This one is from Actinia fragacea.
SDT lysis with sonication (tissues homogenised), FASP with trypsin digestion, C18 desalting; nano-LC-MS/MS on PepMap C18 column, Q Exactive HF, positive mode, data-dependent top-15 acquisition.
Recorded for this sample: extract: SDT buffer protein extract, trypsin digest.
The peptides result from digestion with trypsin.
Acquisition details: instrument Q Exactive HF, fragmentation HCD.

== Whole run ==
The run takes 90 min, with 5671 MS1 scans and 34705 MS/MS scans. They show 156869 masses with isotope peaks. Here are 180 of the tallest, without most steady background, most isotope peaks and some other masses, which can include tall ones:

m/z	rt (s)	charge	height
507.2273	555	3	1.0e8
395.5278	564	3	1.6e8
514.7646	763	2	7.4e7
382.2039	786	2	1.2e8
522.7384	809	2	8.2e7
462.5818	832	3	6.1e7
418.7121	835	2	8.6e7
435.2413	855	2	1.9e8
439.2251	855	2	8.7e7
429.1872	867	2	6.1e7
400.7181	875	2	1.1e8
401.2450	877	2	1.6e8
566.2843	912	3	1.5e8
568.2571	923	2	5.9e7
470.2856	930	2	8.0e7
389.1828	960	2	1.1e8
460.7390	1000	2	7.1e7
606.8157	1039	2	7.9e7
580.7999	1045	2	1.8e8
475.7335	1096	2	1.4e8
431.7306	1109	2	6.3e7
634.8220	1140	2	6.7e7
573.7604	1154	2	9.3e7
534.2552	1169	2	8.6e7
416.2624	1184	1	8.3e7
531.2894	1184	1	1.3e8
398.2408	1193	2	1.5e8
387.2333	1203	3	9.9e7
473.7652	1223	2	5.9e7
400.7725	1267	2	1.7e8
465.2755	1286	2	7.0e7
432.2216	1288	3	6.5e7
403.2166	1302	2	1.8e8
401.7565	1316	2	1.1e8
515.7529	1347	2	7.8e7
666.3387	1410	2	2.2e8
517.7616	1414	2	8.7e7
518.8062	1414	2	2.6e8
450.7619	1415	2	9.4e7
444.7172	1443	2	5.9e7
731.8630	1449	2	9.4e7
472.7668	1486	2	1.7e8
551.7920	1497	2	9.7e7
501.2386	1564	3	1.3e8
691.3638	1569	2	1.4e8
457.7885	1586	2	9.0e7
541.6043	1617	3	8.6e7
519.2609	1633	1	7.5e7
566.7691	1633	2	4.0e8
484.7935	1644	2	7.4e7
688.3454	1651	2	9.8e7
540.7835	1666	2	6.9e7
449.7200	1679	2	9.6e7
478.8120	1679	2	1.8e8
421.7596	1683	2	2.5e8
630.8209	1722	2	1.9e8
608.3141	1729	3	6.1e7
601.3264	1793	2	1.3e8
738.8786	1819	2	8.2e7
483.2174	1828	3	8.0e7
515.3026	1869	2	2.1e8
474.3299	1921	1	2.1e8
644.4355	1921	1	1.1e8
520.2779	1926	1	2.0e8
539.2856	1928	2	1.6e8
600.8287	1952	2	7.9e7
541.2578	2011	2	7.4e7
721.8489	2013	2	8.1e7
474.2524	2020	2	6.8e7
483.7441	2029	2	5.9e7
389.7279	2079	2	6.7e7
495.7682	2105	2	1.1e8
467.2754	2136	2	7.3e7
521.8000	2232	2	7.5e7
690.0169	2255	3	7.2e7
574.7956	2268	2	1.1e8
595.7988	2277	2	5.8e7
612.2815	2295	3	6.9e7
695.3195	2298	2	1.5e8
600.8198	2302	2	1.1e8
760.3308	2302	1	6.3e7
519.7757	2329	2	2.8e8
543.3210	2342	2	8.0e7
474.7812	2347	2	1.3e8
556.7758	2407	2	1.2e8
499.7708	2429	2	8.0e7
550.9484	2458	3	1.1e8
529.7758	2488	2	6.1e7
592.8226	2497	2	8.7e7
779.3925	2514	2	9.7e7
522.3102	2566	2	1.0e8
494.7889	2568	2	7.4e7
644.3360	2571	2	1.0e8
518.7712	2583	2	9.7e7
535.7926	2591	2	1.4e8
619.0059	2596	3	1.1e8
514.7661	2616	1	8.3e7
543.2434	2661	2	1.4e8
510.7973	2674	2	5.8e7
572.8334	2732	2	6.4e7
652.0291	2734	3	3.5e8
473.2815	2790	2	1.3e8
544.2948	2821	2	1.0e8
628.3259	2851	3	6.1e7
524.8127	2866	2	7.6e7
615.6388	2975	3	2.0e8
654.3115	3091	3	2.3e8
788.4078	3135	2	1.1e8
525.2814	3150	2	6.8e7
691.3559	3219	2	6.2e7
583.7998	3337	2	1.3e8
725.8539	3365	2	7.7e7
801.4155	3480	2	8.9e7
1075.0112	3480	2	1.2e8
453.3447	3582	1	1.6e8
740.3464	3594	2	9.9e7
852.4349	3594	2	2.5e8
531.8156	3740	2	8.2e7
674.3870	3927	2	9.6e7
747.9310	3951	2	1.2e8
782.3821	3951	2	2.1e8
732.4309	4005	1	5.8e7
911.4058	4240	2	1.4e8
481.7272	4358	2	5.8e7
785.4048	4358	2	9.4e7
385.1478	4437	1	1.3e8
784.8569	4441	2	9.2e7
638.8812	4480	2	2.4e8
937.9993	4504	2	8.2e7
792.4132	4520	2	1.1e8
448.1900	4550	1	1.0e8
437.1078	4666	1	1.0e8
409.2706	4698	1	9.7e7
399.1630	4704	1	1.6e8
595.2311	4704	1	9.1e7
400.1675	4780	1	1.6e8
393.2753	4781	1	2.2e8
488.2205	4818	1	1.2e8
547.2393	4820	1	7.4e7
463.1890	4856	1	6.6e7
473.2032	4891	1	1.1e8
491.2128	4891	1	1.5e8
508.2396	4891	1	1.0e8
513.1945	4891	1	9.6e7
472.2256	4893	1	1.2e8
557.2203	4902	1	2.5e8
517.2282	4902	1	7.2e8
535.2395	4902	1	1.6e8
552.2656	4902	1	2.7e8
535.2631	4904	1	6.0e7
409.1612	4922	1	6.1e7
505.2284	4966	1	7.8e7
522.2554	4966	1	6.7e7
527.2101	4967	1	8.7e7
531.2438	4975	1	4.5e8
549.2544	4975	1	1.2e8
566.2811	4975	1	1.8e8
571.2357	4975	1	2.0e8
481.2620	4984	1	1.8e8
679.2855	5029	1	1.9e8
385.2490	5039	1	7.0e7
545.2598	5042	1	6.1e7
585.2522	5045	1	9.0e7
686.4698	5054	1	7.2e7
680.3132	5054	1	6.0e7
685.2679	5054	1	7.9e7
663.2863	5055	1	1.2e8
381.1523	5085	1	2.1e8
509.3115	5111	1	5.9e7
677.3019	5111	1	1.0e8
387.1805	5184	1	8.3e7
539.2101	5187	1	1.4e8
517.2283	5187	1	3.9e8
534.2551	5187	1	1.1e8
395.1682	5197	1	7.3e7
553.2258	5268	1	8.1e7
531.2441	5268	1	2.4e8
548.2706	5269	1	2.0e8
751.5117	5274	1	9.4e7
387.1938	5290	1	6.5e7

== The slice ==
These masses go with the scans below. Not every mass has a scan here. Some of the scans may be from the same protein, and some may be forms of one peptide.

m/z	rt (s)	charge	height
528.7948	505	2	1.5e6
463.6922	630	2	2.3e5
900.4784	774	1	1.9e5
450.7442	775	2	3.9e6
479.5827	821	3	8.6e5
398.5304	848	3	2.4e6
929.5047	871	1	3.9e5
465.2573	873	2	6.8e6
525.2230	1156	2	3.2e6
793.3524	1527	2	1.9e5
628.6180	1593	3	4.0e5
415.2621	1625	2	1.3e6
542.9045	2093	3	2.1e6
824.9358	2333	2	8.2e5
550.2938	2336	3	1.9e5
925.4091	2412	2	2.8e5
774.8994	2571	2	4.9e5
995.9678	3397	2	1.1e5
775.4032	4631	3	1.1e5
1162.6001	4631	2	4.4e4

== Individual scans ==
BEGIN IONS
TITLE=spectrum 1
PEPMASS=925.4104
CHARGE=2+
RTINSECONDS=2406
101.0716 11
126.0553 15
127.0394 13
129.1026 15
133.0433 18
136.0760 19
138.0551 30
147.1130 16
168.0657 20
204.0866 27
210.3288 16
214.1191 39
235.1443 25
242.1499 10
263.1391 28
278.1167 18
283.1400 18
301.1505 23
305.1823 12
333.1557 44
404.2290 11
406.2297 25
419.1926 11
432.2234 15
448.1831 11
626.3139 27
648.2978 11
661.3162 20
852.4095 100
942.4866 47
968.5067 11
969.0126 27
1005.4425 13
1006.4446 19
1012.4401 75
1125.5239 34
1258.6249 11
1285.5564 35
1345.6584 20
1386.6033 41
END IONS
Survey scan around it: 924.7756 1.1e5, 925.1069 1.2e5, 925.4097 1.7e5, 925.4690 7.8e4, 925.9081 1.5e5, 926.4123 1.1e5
Peptide call: VNSYTC(+57.02)LC(+57.02)PEGYTGTK
Match confidence: secure, 99%
From: Sushi, von Willebrand factor type A, EGF and pentraxin domain-containing protein 1-like (LOC116298780, A0A6P8ID34, Actinia tenebrosa)
Interpreted peaks:
852.4095 y8
1012.4401 y9
1386.6033 y12
214.1191 b2
1285.5564 y11
1125.5239 y10
626.3139 y6
406.2297 y4
301.1505 b3
136.0760 Imm-Y
283.1400 b3-H2O
133.0433 Imm-C(cam)
147.1130 y1
129.1026 y1-H2O
305.1823 y3

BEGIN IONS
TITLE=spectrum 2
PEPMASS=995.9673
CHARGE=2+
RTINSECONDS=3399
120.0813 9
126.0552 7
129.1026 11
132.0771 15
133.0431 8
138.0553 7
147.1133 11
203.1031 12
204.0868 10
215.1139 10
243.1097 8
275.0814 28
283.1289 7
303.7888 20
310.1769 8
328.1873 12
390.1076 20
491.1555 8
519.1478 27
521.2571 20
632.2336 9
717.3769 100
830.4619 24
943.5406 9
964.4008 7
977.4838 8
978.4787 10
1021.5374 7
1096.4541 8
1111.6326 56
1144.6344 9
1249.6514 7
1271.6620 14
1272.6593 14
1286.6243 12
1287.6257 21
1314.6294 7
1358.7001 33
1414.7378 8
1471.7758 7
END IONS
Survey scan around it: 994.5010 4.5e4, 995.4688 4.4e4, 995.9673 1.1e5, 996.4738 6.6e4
Peptide call: NC(+57.02)DELSC(+57.02)PALLPVADSTK at M+1
Match confidence: secure, 99%
From: Sushi, von Willebrand factor type A, EGF and pentraxin domain-containing protein 1-like (LOC116298780, A0A6P8ID34, Actinia tenebrosa)
Interpreted peaks:
717.3769 y7
1111.6326 y11
1358.7001 y13
275.0814 b2
519.1478 b4
830.4619 y8
390.1076 b3
521.2571 y5
1272.6593 y12 iso1
1271.6620 y12
147.1133 y1
129.1026 y1-H2O
943.5406 y9
632.2336 b5
491.1555 a4
133.0431 Imm-C(cam)
1471.7758 y14

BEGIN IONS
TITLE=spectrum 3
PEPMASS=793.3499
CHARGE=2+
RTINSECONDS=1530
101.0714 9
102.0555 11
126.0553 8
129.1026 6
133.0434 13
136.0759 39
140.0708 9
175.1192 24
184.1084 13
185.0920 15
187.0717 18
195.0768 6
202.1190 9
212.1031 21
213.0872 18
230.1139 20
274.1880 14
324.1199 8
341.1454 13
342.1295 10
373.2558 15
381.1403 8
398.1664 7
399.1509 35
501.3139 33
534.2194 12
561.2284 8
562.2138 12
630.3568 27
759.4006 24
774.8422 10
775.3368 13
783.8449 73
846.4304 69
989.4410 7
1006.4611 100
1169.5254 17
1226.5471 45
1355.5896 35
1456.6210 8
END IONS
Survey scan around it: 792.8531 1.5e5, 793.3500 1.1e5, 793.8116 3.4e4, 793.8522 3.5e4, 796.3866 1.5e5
Peptide call: QTEGYC(+57.02)SEEGAVVR at M+1
Match confidence: probable, 90%
From: Sushi, von Willebrand factor type A, EGF and pentraxin domain-containing protein 1-like (LOC116298780, A0A6P8ID34, Actinia tenebrosa)
Interpreted peaks:
1006.4611 y9
783.8449 parent-H2O++
846.4304 y8
1226.5471 y11
136.0759 Imm-Y
1355.5896 y12
399.1509 b4-NH3
501.3139 y5
630.3568 y6
759.4006 y7
175.1192 y1
212.1031 b2-H2O
230.1139 b2
213.0872 b2-NH3
187.0717 internal EG
1169.5254 y10
373.2558 y3
274.1880 y2
341.1454 b3-H2O
133.0434 Imm-C(cam)
562.2138 b5-NH3
102.0555 Imm-E
342.1295 b3-NH3
202.1190 a2
101.0714 a1
561.2284 b5-H2O
989.4410 y9-NH3
398.1664 b4-H2O

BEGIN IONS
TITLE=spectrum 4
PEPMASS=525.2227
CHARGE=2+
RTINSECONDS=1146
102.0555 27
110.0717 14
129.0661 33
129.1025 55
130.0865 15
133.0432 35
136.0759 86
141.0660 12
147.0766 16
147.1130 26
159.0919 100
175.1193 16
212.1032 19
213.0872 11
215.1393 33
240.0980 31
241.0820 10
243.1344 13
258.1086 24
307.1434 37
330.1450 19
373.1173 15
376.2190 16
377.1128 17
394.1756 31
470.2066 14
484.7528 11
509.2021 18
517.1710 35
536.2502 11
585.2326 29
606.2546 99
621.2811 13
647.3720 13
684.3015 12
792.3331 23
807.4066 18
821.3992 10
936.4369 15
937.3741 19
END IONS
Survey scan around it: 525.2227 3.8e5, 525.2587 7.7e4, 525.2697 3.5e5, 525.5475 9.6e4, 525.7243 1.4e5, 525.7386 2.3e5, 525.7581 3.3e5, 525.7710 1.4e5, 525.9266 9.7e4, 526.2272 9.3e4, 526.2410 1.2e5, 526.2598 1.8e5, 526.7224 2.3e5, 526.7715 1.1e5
Peptide call: EQWPDC(+57.02)SK
Match confidence: secure, 99%
From: Sushi, von Willebrand factor type A, EGF and pentraxin domain-containing protein 1-like (LOC116298780, A0A6P8ID34, Actinia tenebrosa)
Interpreted peaks:
159.0919 Imm-W
606.2546 y5
129.1025 y1-H2O
133.0432 Imm-C(cam)
394.1756 y3
240.0980 b2-H2O
102.0555 a1
147.1130 y1
258.1086 b2
792.3331 y6
509.2021 y4
130.0865 y1-NH3
373.1173 internal PDC(+57.02)
241.0820 b2-NH3

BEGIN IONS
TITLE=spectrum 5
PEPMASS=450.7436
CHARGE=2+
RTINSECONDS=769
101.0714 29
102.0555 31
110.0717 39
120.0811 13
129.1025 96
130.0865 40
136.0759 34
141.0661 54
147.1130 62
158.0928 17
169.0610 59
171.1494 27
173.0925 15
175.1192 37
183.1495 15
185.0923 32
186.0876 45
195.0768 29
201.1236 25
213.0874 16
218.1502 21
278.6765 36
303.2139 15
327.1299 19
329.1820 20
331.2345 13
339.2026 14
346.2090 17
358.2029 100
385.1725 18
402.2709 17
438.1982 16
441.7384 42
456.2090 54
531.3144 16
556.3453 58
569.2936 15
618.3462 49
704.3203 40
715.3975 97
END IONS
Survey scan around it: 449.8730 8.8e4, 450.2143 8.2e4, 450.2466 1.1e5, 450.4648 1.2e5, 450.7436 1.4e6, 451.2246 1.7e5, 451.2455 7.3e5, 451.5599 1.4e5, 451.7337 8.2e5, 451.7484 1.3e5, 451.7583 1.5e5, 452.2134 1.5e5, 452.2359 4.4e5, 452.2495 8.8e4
Peptide call: ANPSEAAIK
Match confidence: secure, 98%
From: Sushi, von Willebrand factor type A, EGF and pentraxin domain-containing protein 1-like (LOC116298780, A0A6P8ID34, Actinia tenebrosa)
Interpreted peaks:
358.2029 y7++
715.3975 y7
129.1025 y1-H2O
147.1130 y1
169.0610 b2-NH3
456.2090 internal PSEAA
618.3462 y6
186.0876 b2
441.7384 parent-H2O++
130.0865 y1-NH3
185.0923 internal PS
102.0555 Imm-E
385.1725 internal PSEA
158.0928 a2
402.2709 y4
531.3144 y5
569.2936 internal PSEAAI
331.2345 y3

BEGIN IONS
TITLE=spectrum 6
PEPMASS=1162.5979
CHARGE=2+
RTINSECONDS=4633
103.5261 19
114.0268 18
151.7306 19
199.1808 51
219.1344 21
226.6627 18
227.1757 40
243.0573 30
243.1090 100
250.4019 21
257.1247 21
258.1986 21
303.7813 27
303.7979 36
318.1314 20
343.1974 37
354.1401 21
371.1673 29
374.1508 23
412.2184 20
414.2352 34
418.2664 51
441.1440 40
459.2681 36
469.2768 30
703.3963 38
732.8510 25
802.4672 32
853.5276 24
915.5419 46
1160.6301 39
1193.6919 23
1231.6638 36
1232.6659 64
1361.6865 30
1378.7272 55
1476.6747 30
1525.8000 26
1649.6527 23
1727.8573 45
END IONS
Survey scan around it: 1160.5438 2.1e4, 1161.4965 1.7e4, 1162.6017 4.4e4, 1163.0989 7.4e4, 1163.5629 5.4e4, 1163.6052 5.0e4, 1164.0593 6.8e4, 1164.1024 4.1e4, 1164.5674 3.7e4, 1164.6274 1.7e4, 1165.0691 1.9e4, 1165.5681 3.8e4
Peptide call: LINQQSDFFANMIVDAVTAVK
Match confidence: probable, 90%
From: T-complex protein 1 subunit alpha (LOC116288248, A0A6P8H3E5, Actinia tenebrosa)
Interpreted peaks:
1378.7272 y13
199.1808 a2
418.2664 y4
915.5419 y9
1727.8573 y16
227.1757 b2
1160.6301 y11
703.3963 y7
343.1974 internal AVTA
1231.6638 y12
802.4672 y8
469.2768 b4
1361.6865 y13-NH3
371.1673 internal NQQ
1525.8000 y14

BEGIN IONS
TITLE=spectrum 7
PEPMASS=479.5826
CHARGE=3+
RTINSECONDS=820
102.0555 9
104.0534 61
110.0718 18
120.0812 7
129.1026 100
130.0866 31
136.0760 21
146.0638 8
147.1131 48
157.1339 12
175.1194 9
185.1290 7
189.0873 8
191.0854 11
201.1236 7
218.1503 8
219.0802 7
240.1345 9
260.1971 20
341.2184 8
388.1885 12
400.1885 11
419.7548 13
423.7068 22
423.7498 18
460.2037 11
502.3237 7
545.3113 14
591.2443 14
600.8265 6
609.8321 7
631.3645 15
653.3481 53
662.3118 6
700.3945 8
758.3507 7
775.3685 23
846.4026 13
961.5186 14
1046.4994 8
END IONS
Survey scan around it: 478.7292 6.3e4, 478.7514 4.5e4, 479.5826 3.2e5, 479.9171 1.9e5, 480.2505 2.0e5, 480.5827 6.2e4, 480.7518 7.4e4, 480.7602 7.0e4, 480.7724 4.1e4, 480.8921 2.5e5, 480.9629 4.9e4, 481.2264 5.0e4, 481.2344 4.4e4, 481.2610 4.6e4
Peptide call: MSEKDSKEEILK
Match confidence: secure, 99%
From: Caltractin (LOC116291872, A0A6P8HEV8, Actinia tenebrosa)
Interpreted peaks:
129.1026 y1-H2O
104.0534 Imm-M
653.3481 y11++
147.1131 y1
130.0866 y1-NH3
260.1971 y2
423.7498 y7++
631.3645 y5
545.3113 y9++
591.2443 b5
961.5186 y8
191.0854 a2
460.2037 internal SEKD
102.0555 Imm-E
219.0802 b2
609.8321 y10++
502.3237 y4
600.8265 y10-H2O++

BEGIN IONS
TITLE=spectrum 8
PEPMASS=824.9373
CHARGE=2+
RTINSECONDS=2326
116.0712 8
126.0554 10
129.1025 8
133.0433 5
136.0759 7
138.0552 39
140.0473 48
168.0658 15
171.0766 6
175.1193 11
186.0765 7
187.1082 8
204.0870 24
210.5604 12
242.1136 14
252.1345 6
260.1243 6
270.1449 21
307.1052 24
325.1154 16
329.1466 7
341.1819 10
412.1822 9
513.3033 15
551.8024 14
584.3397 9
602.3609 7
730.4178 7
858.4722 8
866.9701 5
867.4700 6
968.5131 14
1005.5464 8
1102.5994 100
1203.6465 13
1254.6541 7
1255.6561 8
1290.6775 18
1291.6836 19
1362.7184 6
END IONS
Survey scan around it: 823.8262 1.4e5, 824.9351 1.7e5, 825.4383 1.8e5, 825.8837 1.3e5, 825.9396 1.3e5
Peptide call: VSTASTPFQQSQVIR
Match confidence: secure, 99%
From: Sushi, von Willebrand factor type A, EGF and pentraxin domain-containing protein 1-like (LOC116298780, A0A6P8ID34, Actinia tenebrosa)
Interpreted peaks:
1102.5994 y9
270.1449 b3-H2O
1291.6836 y11 iso1
1290.6775 y11
551.8024 y9++
242.1136 internal STA-H2O
1203.6465 y10
175.1193 y1
341.1819 b4-H2O
187.1082 b2
1005.5464 y8
858.4722 y7
730.4178 y6
602.3609 y5
260.1243 internal STA

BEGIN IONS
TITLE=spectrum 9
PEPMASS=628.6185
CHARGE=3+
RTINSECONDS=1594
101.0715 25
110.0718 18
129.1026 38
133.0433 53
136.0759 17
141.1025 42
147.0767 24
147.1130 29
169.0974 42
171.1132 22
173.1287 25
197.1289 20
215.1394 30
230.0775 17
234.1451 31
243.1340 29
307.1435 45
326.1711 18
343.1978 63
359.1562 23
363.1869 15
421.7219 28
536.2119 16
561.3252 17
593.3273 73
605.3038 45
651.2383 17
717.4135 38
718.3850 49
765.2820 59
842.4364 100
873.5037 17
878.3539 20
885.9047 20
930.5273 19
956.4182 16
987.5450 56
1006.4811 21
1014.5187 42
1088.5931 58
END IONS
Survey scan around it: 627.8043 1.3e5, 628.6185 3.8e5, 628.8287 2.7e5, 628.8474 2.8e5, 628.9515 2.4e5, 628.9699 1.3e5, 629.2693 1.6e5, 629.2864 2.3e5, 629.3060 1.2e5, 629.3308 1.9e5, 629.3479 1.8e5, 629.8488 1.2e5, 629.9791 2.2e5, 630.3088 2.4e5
Peptide call: KGFSGQLC(+57.02)QINDNDC(+57.02)K
Match confidence: uncertain, 60%
Lower-ranked matches: KGFSGQIC(+57.02)QINDNDC(+57.02)K - uncertain, 40%
From: Sushi, von Willebrand factor type A, EGF and pentraxin domain-containing protein 1-like (LOC116298780, A0A6P8ID34, Actinia tenebrosa)
Interpreted peaks, taking the likeliest candidate:
765.2820 y6
133.0433 Imm-C(cam)
718.3850 b7
605.3038 b6
307.1435 y2
169.0974 b2-NH3
129.1026 y1-H2O
147.1130 y1
101.0715 Imm-Q
1006.4811 b9
651.2383 y5
536.2119 y4
Further peaks fit a co-eluting peptide: APTGGGVGVVVESK [z=2] - y2 234.1451, y3 363.1869, y5 561.3252, y7 717.4135, y9 873.5037, y10 930.5273, y11 987.5450, y12 1088.5931

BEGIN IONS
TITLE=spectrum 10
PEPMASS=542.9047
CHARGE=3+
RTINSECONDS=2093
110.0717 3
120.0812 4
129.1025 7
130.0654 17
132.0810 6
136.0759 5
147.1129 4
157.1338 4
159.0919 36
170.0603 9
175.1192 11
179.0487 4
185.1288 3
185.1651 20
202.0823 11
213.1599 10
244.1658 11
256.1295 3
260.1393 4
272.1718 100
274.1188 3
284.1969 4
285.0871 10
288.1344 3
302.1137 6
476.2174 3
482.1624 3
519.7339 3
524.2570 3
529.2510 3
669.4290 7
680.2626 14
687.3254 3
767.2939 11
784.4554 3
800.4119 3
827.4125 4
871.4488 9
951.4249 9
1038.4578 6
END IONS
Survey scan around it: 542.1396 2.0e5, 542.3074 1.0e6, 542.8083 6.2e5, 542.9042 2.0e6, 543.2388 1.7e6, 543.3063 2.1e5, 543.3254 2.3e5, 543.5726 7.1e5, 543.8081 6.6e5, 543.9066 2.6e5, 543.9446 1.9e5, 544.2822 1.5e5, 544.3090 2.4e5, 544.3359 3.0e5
Peptide call: WDTWSPTNDHDPR
Match confidence: secure, 99%
From: Sushi, von Willebrand factor type A, EGF and pentraxin domain-containing protein 1-like (LOC116298780, A0A6P8ID34, Actinia tenebrosa)
Interpreted peaks:
272.1718 y2
159.0919 Imm-W
680.2626 internal PTNDHD
175.1192 y1
951.4249 y8
1038.4578 y9
302.1137 b2
260.1393 internal TW-CO
110.0717 Imm-H
482.1624 internal NDHD
288.1344 internal TW
524.2570 y4
476.2174 y8++
274.1188 a2
519.7339 y9++

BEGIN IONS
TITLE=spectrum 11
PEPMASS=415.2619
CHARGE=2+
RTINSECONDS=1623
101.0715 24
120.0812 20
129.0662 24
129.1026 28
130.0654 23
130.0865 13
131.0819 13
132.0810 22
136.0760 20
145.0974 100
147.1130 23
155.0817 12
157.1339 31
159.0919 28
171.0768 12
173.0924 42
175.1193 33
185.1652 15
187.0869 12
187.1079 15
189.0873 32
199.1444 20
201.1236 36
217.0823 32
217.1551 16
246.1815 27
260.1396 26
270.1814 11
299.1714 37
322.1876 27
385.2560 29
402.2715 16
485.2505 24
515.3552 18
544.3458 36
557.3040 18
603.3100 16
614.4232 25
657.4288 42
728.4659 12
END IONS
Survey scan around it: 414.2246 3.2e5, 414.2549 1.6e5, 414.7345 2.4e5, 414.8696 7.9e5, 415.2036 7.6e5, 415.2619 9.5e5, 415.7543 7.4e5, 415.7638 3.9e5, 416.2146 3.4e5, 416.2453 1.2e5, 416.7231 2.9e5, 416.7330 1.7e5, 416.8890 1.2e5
Peptide call: TAIANIVK
Match confidence: secure, 99%
From: T-complex protein 1 subunit alpha (LOC116288248, A0A6P8H3E5, Actinia tenebrosa)
Interpreted peaks:
145.0974 a2
657.4288 y6
173.0924 b2
299.1714 internal IAN
544.3458 y5
129.1026 y1-H2O
246.1815 y2
147.1130 y1
130.0865 y1-NH3
155.0817 b2-H2O
728.4659 y7

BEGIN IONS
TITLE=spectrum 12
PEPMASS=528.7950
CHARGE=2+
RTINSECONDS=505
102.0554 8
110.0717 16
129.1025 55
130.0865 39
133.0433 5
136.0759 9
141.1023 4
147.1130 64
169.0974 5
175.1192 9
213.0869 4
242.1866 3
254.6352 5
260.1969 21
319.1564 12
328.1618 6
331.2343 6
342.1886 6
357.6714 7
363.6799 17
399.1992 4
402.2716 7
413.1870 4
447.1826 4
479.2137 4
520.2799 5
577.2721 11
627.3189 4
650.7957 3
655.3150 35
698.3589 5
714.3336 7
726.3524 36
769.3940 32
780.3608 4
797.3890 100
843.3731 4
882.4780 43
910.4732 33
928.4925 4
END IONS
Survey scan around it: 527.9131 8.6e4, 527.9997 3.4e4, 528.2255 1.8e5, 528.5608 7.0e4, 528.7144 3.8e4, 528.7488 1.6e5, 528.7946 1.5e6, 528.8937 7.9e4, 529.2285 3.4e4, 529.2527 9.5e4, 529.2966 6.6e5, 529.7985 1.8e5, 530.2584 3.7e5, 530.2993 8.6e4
Relative to scan 5, this peptide measures about 156.10 Da heavier. The peaks in common include that scan's y1, y3 and y4. Shifted by that mass: scan 5's b2 to 342.1886 (b3 here).
Peptide call: RANPSEAAIK
Match confidence: secure, 99%
From: Sushi, von Willebrand factor type A, EGF and pentraxin domain-containing protein 1-like (LOC116298780, A0A6P8ID34, Actinia tenebrosa)
Interpreted peaks:
797.3890 b8
147.1130 y1
129.1025 y1-H2O
882.4780 a9
130.0865 y1-NH3
726.3524 b7
655.3150 b6
910.4732 b9
769.3940 a8
260.1969 y2
363.6799 b7++
319.1564 b6-H2O++
102.0554 Imm-E
402.2716 y4
328.1618 b6++
331.2343 y3
342.1886 b3
698.3589 a7
520.2799 parent-NH3++
254.6352 b5-H2O++
780.3608 b8-NH3
627.3189 a6
399.1992 b8++
242.1866 y2-H2O

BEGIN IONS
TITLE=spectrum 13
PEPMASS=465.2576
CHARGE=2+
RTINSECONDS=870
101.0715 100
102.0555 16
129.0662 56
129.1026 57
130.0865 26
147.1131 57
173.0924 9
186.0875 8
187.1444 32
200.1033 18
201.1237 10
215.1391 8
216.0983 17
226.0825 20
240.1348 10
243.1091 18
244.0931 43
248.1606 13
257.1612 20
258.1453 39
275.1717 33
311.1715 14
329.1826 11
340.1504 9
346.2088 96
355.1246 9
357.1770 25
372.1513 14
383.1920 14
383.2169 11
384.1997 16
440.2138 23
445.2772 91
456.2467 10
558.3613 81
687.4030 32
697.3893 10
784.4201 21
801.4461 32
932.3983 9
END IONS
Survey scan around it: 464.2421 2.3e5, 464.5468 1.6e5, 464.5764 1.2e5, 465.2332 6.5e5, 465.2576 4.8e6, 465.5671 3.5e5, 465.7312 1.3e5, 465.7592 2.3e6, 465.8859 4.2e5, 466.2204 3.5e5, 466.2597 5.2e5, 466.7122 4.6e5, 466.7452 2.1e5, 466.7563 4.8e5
Peptide call: GANELVAQK
Match confidence: secure, 99%
From: T-complex protein 1 subunit alpha (LOC116288248, A0A6P8H3E5, Actinia tenebrosa)
Interpreted peaks:
101.0715 a2
346.2088 y3
445.2772 y4
558.3613 y5
129.1026 y1-H2O
147.1131 y1
129.0662 b2
244.0931 internal NE
258.1453 y2-NH3
275.1717 y2
687.4030 y6
801.4461 y7
130.0865 y1-NH3
357.1770 internal NEL
784.4201 y7-NH3
257.1612 y2-H2O
226.0825 b3-NH3
200.1033 internal AQ
243.1091 b3
216.0983 internal NE-CO
102.0555 Imm-E
372.1513 b4
329.1826 y3-NH3
456.2467 parent-H2O++
355.1246 b4-NH3
186.0875 internal AN

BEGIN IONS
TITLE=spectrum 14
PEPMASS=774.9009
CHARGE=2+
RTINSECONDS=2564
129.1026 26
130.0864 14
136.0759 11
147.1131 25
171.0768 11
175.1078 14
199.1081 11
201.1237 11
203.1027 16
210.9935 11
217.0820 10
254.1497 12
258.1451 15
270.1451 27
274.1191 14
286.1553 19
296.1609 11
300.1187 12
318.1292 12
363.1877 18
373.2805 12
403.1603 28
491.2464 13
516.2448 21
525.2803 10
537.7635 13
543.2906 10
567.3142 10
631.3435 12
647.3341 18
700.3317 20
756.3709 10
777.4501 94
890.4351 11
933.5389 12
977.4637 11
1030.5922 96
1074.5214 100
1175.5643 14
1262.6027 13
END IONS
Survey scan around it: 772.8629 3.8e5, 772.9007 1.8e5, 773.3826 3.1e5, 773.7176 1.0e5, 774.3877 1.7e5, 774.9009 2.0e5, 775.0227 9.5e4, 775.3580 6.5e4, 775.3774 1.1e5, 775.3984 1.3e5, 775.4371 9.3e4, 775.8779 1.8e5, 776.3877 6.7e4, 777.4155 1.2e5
Peptide call: TTDSNPGVPLSYAVK
Match confidence: secure, 99%
From: Sushi, von Willebrand factor type A, EGF and pentraxin domain-containing protein 1-like (LOC116298780, A0A6P8ID34, Actinia tenebrosa)
Interpreted peaks:
1030.5922 y10
777.4501 y7
129.1026 y1-H2O
147.1131 y1
203.1027 b2
130.0864 y1-NH3
175.1078 a2
933.5389 y9
300.1187 b3-H2O
318.1292 b3
631.3435 internal PLSYAV
254.1497 internal PGV
136.0759 Imm-Y
567.3142 y5

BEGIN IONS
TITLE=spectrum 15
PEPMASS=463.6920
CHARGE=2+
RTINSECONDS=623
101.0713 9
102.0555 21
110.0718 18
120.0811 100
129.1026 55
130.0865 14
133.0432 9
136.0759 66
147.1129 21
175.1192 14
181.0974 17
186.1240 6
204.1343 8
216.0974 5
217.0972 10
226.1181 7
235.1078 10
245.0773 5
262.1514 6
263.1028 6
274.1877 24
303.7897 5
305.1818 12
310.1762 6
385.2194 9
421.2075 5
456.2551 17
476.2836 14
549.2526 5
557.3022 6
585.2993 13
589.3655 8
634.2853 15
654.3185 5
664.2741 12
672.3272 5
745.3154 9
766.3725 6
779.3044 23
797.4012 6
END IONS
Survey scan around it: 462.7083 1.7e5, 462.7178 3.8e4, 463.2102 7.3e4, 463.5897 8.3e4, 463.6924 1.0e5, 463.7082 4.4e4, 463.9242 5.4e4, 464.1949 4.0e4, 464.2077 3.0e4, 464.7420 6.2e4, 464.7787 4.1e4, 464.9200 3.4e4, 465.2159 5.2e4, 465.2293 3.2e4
Peptide call: FDDDETGK
Match confidence: secure, 99%
From: Caltractin (LOC116291872, A0A6P8HEV8, Actinia tenebrosa)
Interpreted peaks:
120.0811 Imm-F
129.1026 y1-H2O
779.3044 y7
102.0555 Imm-E
147.1129 y1
130.0865 y1-NH3
664.2741 y6
305.1818 y3
235.1078 a2
204.1343 y2
263.1028 b2
186.1240 y2-H2O
549.2526 y5

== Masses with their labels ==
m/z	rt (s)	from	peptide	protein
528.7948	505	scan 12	RANPSEAAIK	Sushi, von Willebrand factor type A, EGF and pentraxin domain-containing protein 1-like (A0A6P8ID34)
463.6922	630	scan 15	FDDDETGK	Caltractin (A0A6P8HEV8)
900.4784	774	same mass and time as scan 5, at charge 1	ANPSEAAIK	Sushi, von Willebrand factor type A, EGF and pentraxin domain-containing protein 1-like (A0A6P8ID34)
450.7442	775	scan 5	ANPSEAAIK	Sushi, von Willebrand factor type A, EGF and pentraxin domain-containing protein 1-like (A0A6P8ID34)
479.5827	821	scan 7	MSEKDSKEEILK	Caltractin (A0A6P8HEV8)
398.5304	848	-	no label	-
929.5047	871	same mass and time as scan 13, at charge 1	GANELVAQK	T-complex protein 1 subunit alpha (A0A6P8H3E5)
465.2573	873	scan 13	GANELVAQK	T-complex protein 1 subunit alpha (A0A6P8H3E5)
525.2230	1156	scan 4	EQWPDC(+57.02)SK	Sushi, von Willebrand factor type A, EGF and pentraxin domain-containing protein 1-like (A0A6P8ID34)
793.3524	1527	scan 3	QTEGYC(+57.02)SEEGAVVR at M+1	Sushi, von Willebrand factor type A, EGF and pentraxin domain-containing protein 1-like (A0A6P8ID34)
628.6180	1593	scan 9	KGFSGQLC(+57.02)QINDNDC(+57.02)K (I or L uncertain)	Sushi, von Willebrand factor type A, EGF and pentraxin domain-containing protein 1-like (A0A6P8ID34)
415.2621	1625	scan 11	TAIANIVK	T-complex protein 1 subunit alpha (A0A6P8H3E5)
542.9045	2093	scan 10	WDTWSPTNDHDPR	Sushi, von Willebrand factor type A, EGF and pentraxin domain-containing protein 1-like (A0A6P8ID34)
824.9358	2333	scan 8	VSTASTPFQQSQVIR	Sushi, von Willebrand factor type A, EGF and pentraxin domain-containing protein 1-like (A0A6P8ID34)
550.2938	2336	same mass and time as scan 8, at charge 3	VSTASTPFQQSQVIR	Sushi, von Willebrand factor type A, EGF and pentraxin domain-containing protein 1-like (A0A6P8ID34)
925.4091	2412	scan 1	VNSYTC(+57.02)LC(+57.02)PEGYTGTK	Sushi, von Willebrand factor type A, EGF and pentraxin domain-containing protein 1-like (A0A6P8ID34)
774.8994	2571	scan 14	TTDSNPGVPLSYAVK	Sushi, von Willebrand factor type A, EGF and pentraxin domain-containing protein 1-like (A0A6P8ID34)
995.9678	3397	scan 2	NC(+57.02)DELSC(+57.02)PALLPVADSTK at M+1	Sushi, von Willebrand factor type A, EGF and pentraxin domain-containing protein 1-like (A0A6P8ID34)
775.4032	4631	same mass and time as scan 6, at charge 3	LINQQSDFFANMIVDAVTAVK	T-complex protein 1 subunit alpha (A0A6P8H3E5)
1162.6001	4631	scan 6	LINQQSDFFANMIVDAVTAVK	T-complex protein 1 subunit alpha (A0A6P8H3E5)

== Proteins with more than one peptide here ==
- Scans 1, 2, 3, 4, 5, 8, 9, 10, 12 and 14: 10 peptides of Sushi, von Willebrand factor type A, EGF and pentraxin domain-containing protein 1-like (LOC116298780, A0A6P8ID34, Actinia tenebrosa). These scans cover residues 776-806, 947-960, 1204-1219, 1289-1304, 1413-1427, 1488-1502 and 2041-2058 of its 2632 residues.
- Scans 6, 11 and 13: 3 peptides of T-complex protein 1 subunit alpha (LOC116288248, A0A6P8H3E5, Actinia tenebrosa). These scans cover residues 32-39, 109-117 and 166-186 of its 559 residues.
- Scans 7 and 15: 2 peptides of Caltractin (LOC116291872, A0A6P8HEV8, Actinia tenebrosa). These scans cover residues 97-108 and 113-120 of its 172 residues.